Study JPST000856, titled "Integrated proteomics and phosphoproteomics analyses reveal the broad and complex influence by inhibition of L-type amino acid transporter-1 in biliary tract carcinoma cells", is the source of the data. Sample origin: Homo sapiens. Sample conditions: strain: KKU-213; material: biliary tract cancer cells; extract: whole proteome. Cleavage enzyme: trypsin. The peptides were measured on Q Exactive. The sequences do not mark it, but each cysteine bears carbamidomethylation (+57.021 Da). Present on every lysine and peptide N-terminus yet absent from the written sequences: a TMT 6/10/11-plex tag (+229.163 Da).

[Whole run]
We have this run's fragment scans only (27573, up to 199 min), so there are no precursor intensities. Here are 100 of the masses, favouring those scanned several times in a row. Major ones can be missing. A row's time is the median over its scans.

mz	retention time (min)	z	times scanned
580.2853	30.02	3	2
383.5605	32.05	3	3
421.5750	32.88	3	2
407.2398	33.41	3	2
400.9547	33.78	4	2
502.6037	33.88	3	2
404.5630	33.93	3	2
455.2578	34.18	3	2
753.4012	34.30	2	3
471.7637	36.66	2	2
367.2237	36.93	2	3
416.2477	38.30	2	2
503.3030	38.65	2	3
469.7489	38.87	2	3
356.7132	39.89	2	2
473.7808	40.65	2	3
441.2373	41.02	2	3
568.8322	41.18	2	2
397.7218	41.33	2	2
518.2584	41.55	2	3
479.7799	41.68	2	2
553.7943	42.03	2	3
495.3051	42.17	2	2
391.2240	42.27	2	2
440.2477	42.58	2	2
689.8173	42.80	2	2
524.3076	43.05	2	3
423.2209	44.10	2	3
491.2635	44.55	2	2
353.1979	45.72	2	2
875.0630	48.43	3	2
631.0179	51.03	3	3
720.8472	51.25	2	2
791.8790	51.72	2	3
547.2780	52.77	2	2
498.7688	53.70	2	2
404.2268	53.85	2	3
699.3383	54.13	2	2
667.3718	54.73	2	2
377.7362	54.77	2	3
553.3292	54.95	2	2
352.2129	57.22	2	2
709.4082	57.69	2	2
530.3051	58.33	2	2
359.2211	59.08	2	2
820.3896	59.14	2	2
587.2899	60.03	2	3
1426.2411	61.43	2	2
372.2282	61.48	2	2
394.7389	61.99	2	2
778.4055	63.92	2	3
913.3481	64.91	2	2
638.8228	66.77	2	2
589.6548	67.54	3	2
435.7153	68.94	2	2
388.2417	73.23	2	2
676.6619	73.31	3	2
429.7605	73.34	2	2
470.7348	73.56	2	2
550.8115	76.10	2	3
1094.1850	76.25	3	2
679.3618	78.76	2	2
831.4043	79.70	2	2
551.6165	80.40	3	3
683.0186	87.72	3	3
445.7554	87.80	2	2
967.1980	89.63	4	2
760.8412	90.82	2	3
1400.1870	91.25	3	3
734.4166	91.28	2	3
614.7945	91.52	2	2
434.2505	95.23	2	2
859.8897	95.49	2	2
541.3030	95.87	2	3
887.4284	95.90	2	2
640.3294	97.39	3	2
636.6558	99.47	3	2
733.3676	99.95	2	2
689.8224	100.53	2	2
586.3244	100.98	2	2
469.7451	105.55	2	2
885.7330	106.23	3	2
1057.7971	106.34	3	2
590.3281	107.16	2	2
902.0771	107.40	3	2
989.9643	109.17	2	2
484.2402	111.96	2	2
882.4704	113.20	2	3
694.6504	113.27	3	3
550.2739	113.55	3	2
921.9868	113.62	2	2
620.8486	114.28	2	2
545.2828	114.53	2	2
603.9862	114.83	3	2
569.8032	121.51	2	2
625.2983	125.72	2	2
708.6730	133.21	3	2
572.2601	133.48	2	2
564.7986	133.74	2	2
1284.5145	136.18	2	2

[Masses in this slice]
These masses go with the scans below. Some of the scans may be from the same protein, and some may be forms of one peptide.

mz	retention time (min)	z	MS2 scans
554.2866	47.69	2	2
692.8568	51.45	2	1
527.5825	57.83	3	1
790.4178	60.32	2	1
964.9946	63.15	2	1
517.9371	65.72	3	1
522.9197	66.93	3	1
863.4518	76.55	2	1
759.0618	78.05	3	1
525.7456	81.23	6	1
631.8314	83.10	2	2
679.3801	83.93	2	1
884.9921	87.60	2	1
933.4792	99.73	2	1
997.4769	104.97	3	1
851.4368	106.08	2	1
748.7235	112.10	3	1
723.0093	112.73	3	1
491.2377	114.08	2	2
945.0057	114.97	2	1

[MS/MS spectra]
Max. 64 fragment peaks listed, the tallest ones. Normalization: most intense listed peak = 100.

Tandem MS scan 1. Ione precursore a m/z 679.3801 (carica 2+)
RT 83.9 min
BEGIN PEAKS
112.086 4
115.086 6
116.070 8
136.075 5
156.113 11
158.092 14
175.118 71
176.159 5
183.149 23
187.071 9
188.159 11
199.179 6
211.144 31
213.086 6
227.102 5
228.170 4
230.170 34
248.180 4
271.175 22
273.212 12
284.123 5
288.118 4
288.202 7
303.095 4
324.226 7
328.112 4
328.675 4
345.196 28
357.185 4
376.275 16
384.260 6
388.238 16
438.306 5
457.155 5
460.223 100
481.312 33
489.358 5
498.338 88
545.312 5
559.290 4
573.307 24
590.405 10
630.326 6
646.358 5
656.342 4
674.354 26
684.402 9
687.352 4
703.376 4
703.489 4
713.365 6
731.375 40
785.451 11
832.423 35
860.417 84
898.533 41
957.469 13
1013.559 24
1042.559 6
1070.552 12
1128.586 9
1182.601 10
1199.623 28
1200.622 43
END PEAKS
First choice: DDITGEPLIR
Match confidence: 99%
Peak assignments: 112.086 (imm(R-NH3)) | 158.092 (y1-NH3) | 175.118 (y1) | 183.149 (internal PL-CO) | 187.071 (internal GE) | 211.144 (internal PL) | 227.102 (internal EP) | 230.170 (whole tag) | 271.175 (y2-NH3) | 284.123 (internal GEP) | 288.118 (internal TGE) | 288.202 (y2) | 324.226 (internal PLI) | 345.196 (b1) | 384.260 (y3-NH3) | 460.223 (b2) | 481.312 (y4-NH3) | 498.338 (y4) | 545.312 (a3) | 573.307 (b3) | 646.358 (a4) | 656.342 (b4-H2O) | 674.354 (b4) | 684.402 (y6) | 703.376 (a5) | 713.365 (b5-H2O) | 731.375 (b5) | 785.451 (y7) | 832.423 (a6) | 860.417 (b6) | 898.533 (y8) | 957.469 (b7) | 1013.559 (y9) | 1042.559 (a8) | 1070.552 (b8)

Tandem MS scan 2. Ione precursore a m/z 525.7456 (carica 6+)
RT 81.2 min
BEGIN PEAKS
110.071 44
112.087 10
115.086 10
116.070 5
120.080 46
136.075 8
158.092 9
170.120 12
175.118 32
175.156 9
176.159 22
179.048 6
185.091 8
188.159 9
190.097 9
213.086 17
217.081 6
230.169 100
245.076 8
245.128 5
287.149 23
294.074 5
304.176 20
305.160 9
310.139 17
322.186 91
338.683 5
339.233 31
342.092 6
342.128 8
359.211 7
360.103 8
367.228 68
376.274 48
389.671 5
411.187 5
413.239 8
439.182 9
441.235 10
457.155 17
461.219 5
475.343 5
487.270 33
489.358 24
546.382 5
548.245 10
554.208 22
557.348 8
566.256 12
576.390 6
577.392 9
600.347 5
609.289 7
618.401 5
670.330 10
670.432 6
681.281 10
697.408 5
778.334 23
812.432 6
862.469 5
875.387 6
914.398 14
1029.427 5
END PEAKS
First choice: HPPDEDFRGPPDEDFRHPPDEDFR at M+1
Match confidence: 90%
Peak assignments: 110.071 (imm(H)) | 112.087 (imm(R-NH3)) | 120.080 (imm(F)) | 158.092 (y1-NH3) | 175.118 (y1) | 230.169 (whole tag) | 304.176 (y2-H2O) | 305.160 (y2-NH3) | 310.139 (internal PPD) | 322.186 (y2) | 338.683 (b4++) | 339.233 (a1) | 342.092 (internal DED-H2O) | 342.128 (internal PDE) | 360.103 (internal DED) | 367.228 (b1) | 389.671 (y6++) | 439.182 (internal PPDE) | 441.235 (internal FRH) | 457.155 (internal PDED) | 548.245 (y4-H2O) | 554.208 (internal PPDED) | 566.256 (y4) | 681.281 (y5) | 778.334 (y6) | 875.387 (y7)

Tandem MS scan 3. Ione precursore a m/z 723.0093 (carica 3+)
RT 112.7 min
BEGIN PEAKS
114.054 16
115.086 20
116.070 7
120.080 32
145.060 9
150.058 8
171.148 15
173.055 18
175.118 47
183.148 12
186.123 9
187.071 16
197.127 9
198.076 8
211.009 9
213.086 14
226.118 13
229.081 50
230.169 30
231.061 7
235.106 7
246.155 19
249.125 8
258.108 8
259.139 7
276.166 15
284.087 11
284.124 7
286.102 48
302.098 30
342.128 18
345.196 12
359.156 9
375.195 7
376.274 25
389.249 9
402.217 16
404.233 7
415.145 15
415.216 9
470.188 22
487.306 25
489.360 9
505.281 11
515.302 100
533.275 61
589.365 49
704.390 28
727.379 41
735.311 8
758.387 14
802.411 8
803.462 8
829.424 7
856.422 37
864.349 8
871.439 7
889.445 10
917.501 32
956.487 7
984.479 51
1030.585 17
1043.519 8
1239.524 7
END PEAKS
First choice: SSEPQAVDFLECAEEAR
Match confidence: 99%
Peak assignments: 120.080 (imm(F)) | 175.118 (y1) | 230.169 (whole tag) | 246.155 (y2) | 375.195 (y3) | 404.233 (b2) | 505.281 (a3) | 533.275 (b3) | 735.311 (y6) | 758.387 (b5) | 829.424 (b6) | 864.349 (y7) | 1043.519 (b8) | 1239.524 (y10)

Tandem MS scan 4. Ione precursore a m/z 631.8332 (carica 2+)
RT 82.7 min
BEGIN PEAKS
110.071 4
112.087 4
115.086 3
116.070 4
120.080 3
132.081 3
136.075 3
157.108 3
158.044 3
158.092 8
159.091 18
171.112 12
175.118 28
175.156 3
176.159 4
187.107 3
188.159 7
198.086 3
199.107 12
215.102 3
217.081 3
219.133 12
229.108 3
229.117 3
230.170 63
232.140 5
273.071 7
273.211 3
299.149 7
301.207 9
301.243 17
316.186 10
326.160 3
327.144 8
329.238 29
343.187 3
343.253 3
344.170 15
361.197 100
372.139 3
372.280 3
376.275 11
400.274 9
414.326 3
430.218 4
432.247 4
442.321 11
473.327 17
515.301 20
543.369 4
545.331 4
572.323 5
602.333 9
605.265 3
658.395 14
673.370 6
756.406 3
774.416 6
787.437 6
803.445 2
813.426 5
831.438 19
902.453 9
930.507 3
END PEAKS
First choice: VITDEN[Deamidated]WR
Match confidence: 99%
Peak assignments: 112.087 (imm(R-NH3)) | 157.108 (y1-H2O) | 158.092 (y1-NH3) | 159.091 (imm(W)) | 175.118 (y1) | 217.081 (internal TD) | 230.170 (whole tag) | 301.243 (a1) | 329.238 (b1) | 343.187 (y2-H2O) | 344.170 (y2-NH3) | 361.197 (y2) | 414.326 (a2) | 442.321 (b2) | 543.369 (b3) | 605.265 (y4) | 658.395 (b4) | 787.437 (b5)

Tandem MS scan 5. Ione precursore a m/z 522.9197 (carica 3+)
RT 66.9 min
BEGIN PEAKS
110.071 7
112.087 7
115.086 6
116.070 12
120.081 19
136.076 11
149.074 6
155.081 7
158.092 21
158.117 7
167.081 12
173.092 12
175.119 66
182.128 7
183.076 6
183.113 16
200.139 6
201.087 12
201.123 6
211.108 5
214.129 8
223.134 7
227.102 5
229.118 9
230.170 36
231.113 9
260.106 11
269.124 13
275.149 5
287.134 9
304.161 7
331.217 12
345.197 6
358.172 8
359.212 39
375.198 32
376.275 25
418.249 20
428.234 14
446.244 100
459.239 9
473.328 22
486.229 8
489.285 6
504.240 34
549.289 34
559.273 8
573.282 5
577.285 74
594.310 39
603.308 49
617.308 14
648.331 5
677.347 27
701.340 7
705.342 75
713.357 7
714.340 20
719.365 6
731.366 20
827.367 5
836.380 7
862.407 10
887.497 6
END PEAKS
First choice: ESMQMQVEAER
Match confidence: 99%
Peak assignments: 112.087 (imm(R-NH3)) | 158.092 (y1-NH3) | 173.092 (internal EA-CO) | 175.119 (y1) | 183.076 (internal EA-H2O) | 201.087 (internal EA) | 201.123 (internal VE-CO) | 211.108 (internal VE-H2O) | 229.118 (internal VE) | 230.170 (whole tag) | 260.106 (internal MQ) | 287.134 (y2-NH3) | 304.161 (y2) | 331.217 (a1) | 358.172 (y3-NH3) | 359.212 (b1) | 375.198 (y3) | 418.249 (a2) | 428.234 (b2-H2O) | 446.244 (b2) | 486.229 (y4-H2O) | 504.240 (y4) | 549.289 (a3) | 559.273 (b3-H2O) | 577.285 (b3) | 603.308 (y5) | 677.347 (a4) | 705.342 (b4) | 713.357 (y6-H2O) | 714.340 (y6-NH3) | 731.366 (y6) | 836.380 (b5) | 862.407 (y7)

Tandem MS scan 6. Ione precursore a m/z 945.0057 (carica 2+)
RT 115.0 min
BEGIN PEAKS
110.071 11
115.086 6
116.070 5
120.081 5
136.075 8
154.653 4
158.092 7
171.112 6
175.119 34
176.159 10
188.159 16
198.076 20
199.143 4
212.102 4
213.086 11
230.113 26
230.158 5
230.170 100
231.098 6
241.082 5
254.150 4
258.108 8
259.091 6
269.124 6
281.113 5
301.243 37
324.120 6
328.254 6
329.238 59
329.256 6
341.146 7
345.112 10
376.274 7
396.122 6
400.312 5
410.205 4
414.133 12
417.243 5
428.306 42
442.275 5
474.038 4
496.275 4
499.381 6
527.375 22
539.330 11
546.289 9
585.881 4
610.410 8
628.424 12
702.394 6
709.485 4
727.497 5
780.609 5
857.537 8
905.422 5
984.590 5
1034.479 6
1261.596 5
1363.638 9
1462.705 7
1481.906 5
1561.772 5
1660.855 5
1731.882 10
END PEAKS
First choice: VVVTVEQTEEELER
Match confidence: 99%
Peak assignments: 158.092 (y1-NH3) | 175.119 (y1) | 230.170 (whole tag) | 301.243 (a1) | 329.238 (b1) | 400.312 (a2) | 417.243 (y3) | 428.306 (b2) | 499.381 (a3) | 527.375 (b3) | 546.289 (y4) | 610.410 (b4-H2O) | 628.424 (b4) | 709.485 (b5-H2O) | 727.497 (b5) | 905.422 (y7) | 984.590 (b7) | 1261.596 (y10)

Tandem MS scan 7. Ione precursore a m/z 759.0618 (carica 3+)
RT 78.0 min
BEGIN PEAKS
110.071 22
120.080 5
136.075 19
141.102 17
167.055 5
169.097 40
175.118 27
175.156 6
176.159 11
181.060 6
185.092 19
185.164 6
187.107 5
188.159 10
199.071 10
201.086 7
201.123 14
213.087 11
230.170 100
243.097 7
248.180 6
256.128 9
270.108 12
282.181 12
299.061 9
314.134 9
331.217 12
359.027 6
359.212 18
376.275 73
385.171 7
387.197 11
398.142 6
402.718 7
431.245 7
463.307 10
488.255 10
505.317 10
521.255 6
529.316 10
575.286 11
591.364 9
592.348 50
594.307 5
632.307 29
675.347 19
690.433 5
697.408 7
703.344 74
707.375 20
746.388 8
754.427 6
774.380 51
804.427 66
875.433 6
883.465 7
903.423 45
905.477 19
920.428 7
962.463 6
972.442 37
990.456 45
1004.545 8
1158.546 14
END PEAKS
First choice: EESGAAESPALVTPDSEK
Match confidence: 99%
Peak assignments: 141.102 (internal PA-CO) | 169.097 (internal PA) | 185.092 (internal SP) | 201.086 (internal AE) | 201.123 (internal VT) | 213.087 (internal PD) | 230.170 (whole tag) | 256.128 (internal SPA) | 282.181 (internal PAL) | 314.134 (internal ESP) | 331.217 (a1) | 359.212 (b1) | 376.275 (y1) | 385.171 (internal AESP) | 402.718 (y5++) | 488.255 (b2) | 505.317 (y2) | 575.286 (b3) | 592.348 (y3) | 632.307 (b4) | 675.347 (a5) | 703.344 (b5) | 707.375 (y4) | 746.388 (a6) | 774.380 (b6) | 804.427 (y5) | 875.433 (a7) | 903.423 (b7) | 905.477 (y6) | 962.463 (a8) | 972.442 (b8-H2O) | 990.456 (b8) | 1004.545 (y7) | 1158.546 (b10)

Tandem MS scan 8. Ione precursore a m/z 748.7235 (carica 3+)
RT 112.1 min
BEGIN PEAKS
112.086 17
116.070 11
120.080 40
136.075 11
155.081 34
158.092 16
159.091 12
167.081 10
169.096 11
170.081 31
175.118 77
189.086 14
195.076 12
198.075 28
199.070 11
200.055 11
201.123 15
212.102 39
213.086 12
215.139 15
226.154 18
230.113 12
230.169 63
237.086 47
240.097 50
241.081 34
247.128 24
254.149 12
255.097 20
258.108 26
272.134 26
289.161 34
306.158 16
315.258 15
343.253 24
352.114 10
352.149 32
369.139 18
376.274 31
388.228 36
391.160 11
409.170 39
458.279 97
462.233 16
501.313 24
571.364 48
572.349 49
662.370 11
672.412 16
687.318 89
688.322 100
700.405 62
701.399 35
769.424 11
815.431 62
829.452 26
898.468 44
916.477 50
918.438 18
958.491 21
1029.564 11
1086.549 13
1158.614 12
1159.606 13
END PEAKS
First choice: IDLEN[Deamidated]TLEQEQEALVNR
Match confidence: 99%
Peak assignments: 112.086 (imm(R-NH3)) | 158.092 (y1-NH3) | 175.118 (y1) | 215.139 (internal TL) | 230.113 (internal EQ-CO) | 230.169 (whole tag) | 240.097 (internal EQ-H2O) | 258.108 (internal EQ) | 272.134 (y2-NH3) | 289.161 (y2) | 315.258 (a1) | 343.253 (b1) | 388.228 (y3) | 458.279 (b2) | 501.313 (y4) | 571.364 (b3) | 572.349 (y5) | 672.412 (a4) | 700.405 (b4) | 815.431 (b5) | 829.452 (y7) | 898.468 (b6-H2O) | 916.477 (b6) | 958.491 (y8) | 1029.564 (b7) | 1086.549 (y9) | 1158.614 (b8)

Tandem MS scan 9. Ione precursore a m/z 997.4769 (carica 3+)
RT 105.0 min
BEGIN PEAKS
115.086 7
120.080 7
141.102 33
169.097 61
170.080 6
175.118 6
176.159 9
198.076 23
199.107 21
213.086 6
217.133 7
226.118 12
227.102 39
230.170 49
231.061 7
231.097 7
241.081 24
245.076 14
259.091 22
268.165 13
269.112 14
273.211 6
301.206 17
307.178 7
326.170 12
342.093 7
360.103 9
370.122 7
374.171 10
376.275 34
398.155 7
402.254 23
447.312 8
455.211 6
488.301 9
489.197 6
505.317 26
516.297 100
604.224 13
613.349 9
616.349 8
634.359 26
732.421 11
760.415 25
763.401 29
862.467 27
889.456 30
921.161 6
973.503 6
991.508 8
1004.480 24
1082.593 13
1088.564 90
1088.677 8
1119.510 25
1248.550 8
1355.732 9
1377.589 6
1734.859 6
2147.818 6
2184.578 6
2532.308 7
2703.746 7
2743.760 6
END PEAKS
First choice: ATNPFEDDEEEEPAVPEVEEEK
Match confidence: 99%
Peak assignments: 120.080 (imm(F)) | 141.102 (internal PA-CO) | 169.097 (internal PA) | 199.107 (internal EP-CO) | 227.102 (internal EP) | 230.170 (whole tag) | 231.061 (internal DD) | 231.097 (internal EE-CO) | 241.081 (internal EE-H2O) | 245.076 (internal ED) | 259.091 (internal EE) | 268.165 (internal PAV) | 273.211 (a1) | 301.206 (b1) | 326.170 (internal VPE) | 342.093 (internal EDD-H2O) | 360.103 (internal EDD) | 374.171 (internal PFE) | 376.275 (y1) | 402.254 (b2) | 455.211 (internal PEVE) | 488.301 (a3) | 489.197 (internal PFED) | 505.317 (y2) | 516.297 (b3) | 604.224 (internal PFEDD) | 613.349 (b4) | 616.349 (y3-H2O) | 634.359 (y3) | 732.421 (a5) | 760.415 (b5) | 763.401 (y4) | 862.467 (y5) | 889.456 (b6) | 973.503 (y6-H2O) | 991.508 (y6) | 1004.480 (b7) | 1088.564 (y7) | 1119.510 (b8) | 1248.550 (b9) | 1355.732 (y10) | 1377.589 (b10)

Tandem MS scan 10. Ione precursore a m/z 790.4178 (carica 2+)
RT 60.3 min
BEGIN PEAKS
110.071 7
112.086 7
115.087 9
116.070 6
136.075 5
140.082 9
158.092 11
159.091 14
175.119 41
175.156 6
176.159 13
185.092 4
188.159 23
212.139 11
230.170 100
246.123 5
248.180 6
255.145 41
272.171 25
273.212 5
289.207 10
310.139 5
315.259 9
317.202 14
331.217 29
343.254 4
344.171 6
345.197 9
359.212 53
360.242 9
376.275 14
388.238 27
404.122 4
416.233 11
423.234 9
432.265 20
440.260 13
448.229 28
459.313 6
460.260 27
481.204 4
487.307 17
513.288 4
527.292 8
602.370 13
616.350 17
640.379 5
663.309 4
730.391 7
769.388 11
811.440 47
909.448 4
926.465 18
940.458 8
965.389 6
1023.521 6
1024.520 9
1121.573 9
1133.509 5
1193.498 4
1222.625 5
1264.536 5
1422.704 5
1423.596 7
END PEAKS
First choice: ETPPN[Deamidated]GNLSPAPR
Match confidence: 99%
Peak assignments: 112.086 (imm(R-NH3)) | 158.092 (y1-NH3) | 175.119 (y1) | 185.092 (internal SP) | 230.170 (whole tag) | 255.145 (y2-NH3) | 272.171 (y2) | 310.139 (internal PPN[Deamidated]) | 331.217 (a1) | 359.212 (b1) | 423.234 (y4-NH3) | 432.265 (a2) | 440.260 (y4) | 460.260 (b2) | 481.204 (internal PPN[Deamidated]GN) | 527.292 (y5) | 640.379 (y6) | 769.388 (b5) | 811.440 (y8) | 909.448 (y9-NH3) | 926.465 (y9) | 940.458 (b7) | 1023.521 (y10)

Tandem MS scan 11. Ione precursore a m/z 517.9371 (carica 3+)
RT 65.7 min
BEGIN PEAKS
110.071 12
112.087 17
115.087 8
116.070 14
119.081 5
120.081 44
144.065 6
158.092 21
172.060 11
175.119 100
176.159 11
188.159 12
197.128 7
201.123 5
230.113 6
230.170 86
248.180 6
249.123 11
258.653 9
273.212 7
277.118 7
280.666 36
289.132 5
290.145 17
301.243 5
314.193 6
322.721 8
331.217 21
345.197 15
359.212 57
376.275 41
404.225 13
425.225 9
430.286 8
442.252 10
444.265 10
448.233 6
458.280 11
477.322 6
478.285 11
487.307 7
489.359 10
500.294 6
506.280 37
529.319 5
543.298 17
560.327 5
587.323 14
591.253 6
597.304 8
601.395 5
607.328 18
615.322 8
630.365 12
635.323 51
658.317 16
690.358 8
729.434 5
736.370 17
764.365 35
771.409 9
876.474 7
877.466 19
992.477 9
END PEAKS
First choice: EFEELDTQRR
Match confidence: 99%
Peak assignments: 112.087 (imm(R-NH3)) | 120.081 (imm(F)) | 158.092 (y1-NH3) | 175.119 (y1) | 230.113 (internal TQ) | 230.170 (whole tag) | 249.123 (internal FE-CO) | 277.118 (internal FE) | 280.666 (y4++) | 314.193 (y2-NH3) | 331.217 (y2) | 359.212 (b1) | 442.252 (y3-NH3) | 478.285 (a2) | 506.280 (b2) | 543.298 (y4-NH3) | 560.327 (y4) | 597.304 (y9++) | 607.328 (a3) | 635.323 (b3) | 736.370 (a4) | 764.365 (b4) | 771.409 (y6-NH3) | 992.477 (b6)

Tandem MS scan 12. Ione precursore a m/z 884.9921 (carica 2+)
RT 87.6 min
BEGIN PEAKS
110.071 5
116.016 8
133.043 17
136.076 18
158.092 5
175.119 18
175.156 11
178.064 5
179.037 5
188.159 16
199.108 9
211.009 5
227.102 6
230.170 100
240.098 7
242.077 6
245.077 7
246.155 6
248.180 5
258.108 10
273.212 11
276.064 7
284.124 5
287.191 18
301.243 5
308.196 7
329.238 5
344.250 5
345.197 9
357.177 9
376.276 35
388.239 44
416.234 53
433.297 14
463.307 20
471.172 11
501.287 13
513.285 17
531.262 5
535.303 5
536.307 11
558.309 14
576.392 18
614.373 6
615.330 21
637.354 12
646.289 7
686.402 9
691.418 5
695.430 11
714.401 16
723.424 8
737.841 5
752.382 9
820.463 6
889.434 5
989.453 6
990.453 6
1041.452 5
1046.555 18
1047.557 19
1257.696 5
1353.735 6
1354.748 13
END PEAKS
First choice: GEPPLPEEDLSK
Match confidence: 99%
Peak assignments: 230.170 (whole tag) | 287.191 (b1) | 308.196 (internal PPL) | 376.276 (y1) | 388.239 (a2) | 416.234 (b2) | 463.307 (y2) | 471.172 (internal PEED) | 513.285 (b3) | 576.392 (y3) | 691.418 (y4) | 695.430 (a5) | 723.424 (b5) | 1046.555 (y7) | 1047.557 (y7 isotope) | 1353.735 (y10)

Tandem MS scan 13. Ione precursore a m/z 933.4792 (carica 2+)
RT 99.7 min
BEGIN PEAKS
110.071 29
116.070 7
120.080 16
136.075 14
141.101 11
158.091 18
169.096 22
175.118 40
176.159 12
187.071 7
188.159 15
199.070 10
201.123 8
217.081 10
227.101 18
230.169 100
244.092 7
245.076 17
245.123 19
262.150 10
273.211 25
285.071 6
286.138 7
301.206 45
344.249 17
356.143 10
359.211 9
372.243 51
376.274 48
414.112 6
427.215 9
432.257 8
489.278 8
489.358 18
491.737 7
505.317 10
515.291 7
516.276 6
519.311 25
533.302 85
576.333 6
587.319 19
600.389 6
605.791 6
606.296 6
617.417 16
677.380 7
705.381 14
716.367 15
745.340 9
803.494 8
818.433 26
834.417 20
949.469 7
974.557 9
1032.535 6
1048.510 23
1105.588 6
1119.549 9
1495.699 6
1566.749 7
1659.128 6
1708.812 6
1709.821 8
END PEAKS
First choice: AAFGEEVDAVDTGISR
Match confidence: 99%
Peak assignments: 120.080 (imm(F)) | 158.091 (y1-NH3) | 175.118 (y1) | 187.071 (internal GE) | 199.070 (internal DT-H2O) | 201.123 (internal IS) | 217.081 (internal DT) | 230.169 (whole tag) | 245.123 (y2-NH3) | 262.150 (y2) | 273.211 (a1) | 286.138 (internal VDA) | 301.206 (b1) | 344.249 (a2) | 372.243 (b2) | 432.257 (y4) | 515.291 (y5-H2O) | 516.276 (y5-NH3) | 519.311 (b3) | 533.302 (y5) | 576.333 (b4) | 677.380 (a5) | 705.381 (b5) | 818.433 (y8) | 834.417 (b6) | 1032.535 (y10) | 1048.510 (b8) | 1119.549 (b9)

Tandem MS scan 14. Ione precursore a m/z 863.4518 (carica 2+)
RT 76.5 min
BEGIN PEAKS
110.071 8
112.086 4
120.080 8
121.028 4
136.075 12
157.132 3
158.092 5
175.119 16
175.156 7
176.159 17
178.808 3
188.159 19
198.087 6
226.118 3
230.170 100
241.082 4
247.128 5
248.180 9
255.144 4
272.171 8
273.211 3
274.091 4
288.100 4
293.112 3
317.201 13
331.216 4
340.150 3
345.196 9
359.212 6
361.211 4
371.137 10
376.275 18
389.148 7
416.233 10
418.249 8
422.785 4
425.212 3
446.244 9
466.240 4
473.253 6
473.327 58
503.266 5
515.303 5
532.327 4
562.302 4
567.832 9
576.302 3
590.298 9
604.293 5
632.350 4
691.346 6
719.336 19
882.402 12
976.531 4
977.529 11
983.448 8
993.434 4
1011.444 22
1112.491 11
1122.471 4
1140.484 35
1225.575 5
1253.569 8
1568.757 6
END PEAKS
First choice: SEGSEYEEIPK
Match confidence: 65%
Not ruled out: SEGSEYEELPK, probability 35%
Mass alone cannot separate the I and L versions.
Peak assignments (top candidate): 136.075 (imm(Y)) | 230.170 (whole tag) | 317.201 (b1) | 376.275 (y1) | 418.249 (a2) | 446.244 (b2) | 473.327 (y2) | 503.266 (b3) | 562.302 (a4) | 590.298 (b4) | 691.346 (a5) | 719.336 (b5) | 882.402 (b6) | 983.448 (a7) | 993.434 (b7-H2O) | 1011.444 (b7) | 1112.491 (a8) | 1122.471 (b8-H2O) | 1140.484 (b8) | 1225.575 (a9) | 1253.569 (b9)

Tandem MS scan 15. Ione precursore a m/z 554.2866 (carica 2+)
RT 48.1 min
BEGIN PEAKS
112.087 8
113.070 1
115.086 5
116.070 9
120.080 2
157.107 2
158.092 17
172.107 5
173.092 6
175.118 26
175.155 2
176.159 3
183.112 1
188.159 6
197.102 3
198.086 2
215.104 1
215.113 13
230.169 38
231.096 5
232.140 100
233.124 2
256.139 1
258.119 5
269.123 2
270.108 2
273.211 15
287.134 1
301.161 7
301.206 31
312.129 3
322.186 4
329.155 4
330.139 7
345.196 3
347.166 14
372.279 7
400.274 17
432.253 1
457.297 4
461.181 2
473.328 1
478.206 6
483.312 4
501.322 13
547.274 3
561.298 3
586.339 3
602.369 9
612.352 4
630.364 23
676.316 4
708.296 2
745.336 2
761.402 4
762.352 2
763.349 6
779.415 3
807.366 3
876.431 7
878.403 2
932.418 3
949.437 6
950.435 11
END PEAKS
First choice: AMDESVAR
Match confidence: 99%
Peak assignments: 112.087 (imm(R-NH3)) | 157.107 (y1-H2O) | 158.092 (y1-NH3) | 175.118 (y1) | 230.169 (whole tag) | 273.211 (a1) | 301.206 (b1) | 547.274 (b3) | 561.298 (y5) | 676.316 (b4) | 745.336 (b5-H2O) | 763.349 (b5) | 807.366 (y7)

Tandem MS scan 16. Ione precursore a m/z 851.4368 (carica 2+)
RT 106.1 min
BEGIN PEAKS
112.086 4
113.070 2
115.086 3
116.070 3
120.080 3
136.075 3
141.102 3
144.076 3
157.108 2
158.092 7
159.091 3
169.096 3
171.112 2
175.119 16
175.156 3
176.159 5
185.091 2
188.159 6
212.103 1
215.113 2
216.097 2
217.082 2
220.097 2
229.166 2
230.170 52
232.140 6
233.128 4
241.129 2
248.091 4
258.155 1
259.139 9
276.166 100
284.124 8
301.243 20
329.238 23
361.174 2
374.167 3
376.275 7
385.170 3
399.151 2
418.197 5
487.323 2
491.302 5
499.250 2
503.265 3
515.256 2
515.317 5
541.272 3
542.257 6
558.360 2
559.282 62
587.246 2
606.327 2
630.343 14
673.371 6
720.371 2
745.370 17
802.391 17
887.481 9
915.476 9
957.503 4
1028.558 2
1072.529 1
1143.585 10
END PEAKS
First choice: VWDDGIIDPADTR
Match confidence: 99%
Peak assignments: 112.086 (imm(R-NH3)) | 141.102 (internal PA-CO) | 157.108 (y1-H2O) | 158.092 (y1-NH3) | 159.091 (imm(W)) | 169.096 (internal PA) | 171.112 (internal GI) | 175.119 (y1) | 217.082 (internal DT) | 230.170 (whole tag) | 258.155 (y2-H2O) | 259.139 (y2-NH3) | 276.166 (y2) | 284.124 (internal DPA) | 301.243 (a1) | 329.238 (b1) | 374.167 (y3-NH3) | 385.170 (internal PADT) | 399.151 (internal DPAD) | 487.323 (a2) | 515.317 (b2) | 541.272 (y5-H2O) | 542.257 (y5-NH3) | 559.282 (y5) | 630.343 (b3) | 745.370 (b4) | 802.391 (b5) | 887.481 (a6) | 915.476 (b6) | 957.503 (y9) | 1028.558 (b7) | 1072.529 (y10) | 1143.585 (b8)

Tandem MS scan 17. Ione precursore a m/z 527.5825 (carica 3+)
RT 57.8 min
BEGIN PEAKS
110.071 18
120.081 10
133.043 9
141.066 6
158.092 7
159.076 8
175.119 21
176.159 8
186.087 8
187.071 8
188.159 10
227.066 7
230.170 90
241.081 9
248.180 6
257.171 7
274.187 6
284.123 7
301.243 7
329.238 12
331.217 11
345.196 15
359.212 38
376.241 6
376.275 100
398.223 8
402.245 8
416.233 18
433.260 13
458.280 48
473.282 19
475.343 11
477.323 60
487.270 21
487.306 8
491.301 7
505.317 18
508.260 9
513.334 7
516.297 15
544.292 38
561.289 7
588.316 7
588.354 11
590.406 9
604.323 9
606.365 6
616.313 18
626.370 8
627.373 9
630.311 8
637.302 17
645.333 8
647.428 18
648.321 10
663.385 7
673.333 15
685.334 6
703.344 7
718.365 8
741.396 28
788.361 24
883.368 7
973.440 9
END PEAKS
First choice: EQESCNMANIR
Match confidence: 99%
Peak assignments: 133.043 (imm(C(cam))) | 158.092 (y1-NH3) | 175.119 (y1) | 230.170 (whole tag) | 331.217 (a1) | 359.212 (b1) | 402.245 (y3) | 473.282 (y4) | 487.270 (b2) | 588.316 (a3) | 604.323 (y5) | 616.313 (b3) | 685.334 (b4-H2O) | 703.344 (b4) | 718.365 (y6)

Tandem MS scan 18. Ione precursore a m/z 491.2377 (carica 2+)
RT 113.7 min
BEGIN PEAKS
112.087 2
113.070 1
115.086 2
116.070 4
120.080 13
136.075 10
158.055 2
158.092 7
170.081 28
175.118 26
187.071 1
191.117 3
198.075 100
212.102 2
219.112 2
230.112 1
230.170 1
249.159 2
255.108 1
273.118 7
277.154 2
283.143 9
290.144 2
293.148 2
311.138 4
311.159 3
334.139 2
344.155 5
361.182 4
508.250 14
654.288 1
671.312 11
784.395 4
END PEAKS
First choice: not identified

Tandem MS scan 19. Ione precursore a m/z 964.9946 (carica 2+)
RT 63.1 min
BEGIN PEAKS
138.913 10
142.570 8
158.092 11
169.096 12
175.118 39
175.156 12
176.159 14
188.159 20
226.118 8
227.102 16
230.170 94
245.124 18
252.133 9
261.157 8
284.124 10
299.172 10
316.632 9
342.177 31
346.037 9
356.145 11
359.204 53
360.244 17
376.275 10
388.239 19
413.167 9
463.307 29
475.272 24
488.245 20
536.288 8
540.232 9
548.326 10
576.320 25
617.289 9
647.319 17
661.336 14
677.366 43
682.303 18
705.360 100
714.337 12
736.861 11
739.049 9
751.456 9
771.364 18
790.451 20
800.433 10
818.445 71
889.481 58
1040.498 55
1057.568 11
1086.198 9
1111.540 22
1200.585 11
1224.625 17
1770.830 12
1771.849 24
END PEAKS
First choice: GTSTELAPATGPEEPSR
Match confidence: 99%
Peak assignments: 158.092 (y1-NH3) | 169.096 (internal AP) | 175.118 (y1) | 227.102 (internal PE) | 230.170 (whole tag) | 245.124 (y2-NH3) | 284.124 (internal GPE) | 342.177 (y3-NH3) | 356.145 (internal PEE) | 359.204 (y3) | 360.244 (a2) | 388.239 (b2) | 413.167 (internal GPEE) | 475.272 (b3) | 488.245 (y4) | 540.232 (internal PEEPS) | 548.326 (a4) | 576.320 (b4) | 617.289 (y5) | 677.366 (a5) | 705.360 (b5) | 714.337 (y6) | 771.364 (y7) | 790.451 (a6) | 800.433 (b6-H2O) | 818.445 (b6) | 889.481 (b7) | 1040.498 (y10) | 1057.568 (b9) | 1111.540 (y11) | 1224.625 (y12)

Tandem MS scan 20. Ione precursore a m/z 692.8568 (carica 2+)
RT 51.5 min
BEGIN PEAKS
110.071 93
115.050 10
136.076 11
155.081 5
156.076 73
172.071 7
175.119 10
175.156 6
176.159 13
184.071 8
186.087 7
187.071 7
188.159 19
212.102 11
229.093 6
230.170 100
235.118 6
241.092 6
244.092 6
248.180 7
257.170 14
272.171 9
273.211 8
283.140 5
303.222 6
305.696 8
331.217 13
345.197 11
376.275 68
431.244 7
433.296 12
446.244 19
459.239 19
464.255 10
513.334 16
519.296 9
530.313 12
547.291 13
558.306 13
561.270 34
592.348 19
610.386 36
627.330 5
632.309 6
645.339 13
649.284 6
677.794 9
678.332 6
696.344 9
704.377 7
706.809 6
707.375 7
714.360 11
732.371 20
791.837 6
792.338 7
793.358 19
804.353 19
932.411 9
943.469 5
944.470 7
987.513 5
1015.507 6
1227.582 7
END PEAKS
First choice: TSEMN[Deamidated]TDK
Match confidence: 99%
Peak assignments: 230.170 (whole tag) | 303.222 (a1) | 331.217 (b1) | 376.275 (y1) | 519.296 (a3) | 547.291 (b3) | 592.348 (y3) | 678.332 (b4) | 707.375 (y4) | 793.358 (b5)

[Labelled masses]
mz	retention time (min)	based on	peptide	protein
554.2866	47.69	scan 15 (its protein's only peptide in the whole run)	AMDESVAR	RDH14 (rests on one peptide)
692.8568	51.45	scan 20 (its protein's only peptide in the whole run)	TSEMN[Deamidated]TDK	NMD3 (rests on one peptide)
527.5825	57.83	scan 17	EQESCNMANIR	UTP6
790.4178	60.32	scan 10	ETPPN[Deamidated]GNLSPAPR	PRRC2A
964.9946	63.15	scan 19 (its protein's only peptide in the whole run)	GTSTELAPATGPEEPSR	PRICKLE3 (rests on one peptide)
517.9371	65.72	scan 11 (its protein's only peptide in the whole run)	EFEELDTQRR	PTPN2 (rests on one peptide)
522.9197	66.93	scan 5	ESMQMQVEAER	STOML2
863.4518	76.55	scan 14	SEGSEYEEIPK (I or L uncertain)	PRRC2A (or a close relative)
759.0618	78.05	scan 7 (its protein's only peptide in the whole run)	EESGAAESPALVTPDSEK	KTI12 (rests on one peptide)
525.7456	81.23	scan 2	HPPDEDFRGPPDEDFRHPPDEDFR at M+1	RBM12B
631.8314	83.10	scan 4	VITDEN[Deamidated]WR	TMX1
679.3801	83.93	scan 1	DDITGEPLIR	AK2
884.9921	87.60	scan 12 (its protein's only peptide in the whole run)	GEPPLPEEDLSK	EIF3H (rests on one peptide)
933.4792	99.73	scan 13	AAFGEEVDAVDTGISR	DFFA
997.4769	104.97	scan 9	ATNPFEDDEEEEPAVPEVEEEK	EXOC8
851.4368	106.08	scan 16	VWDDGIIDPADTR	MCCC2
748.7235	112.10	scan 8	IDLEN[Deamidated]TLEQEQEALVNR	CCDC6
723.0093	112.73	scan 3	SSEPQAVDFLECAEEAR	SERPINB2
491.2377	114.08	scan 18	not assigned	-
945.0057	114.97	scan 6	VVVTVEQTEEELER	SPTLC1

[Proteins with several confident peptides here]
- Scans 10 and 14: 2 peptides of Protein PRRC2A (PRRC2A, P48634). These scans cover residues 996-1008 and 1089-1099 of its 2157 residues. 1 of the peptides could also come from a close relative.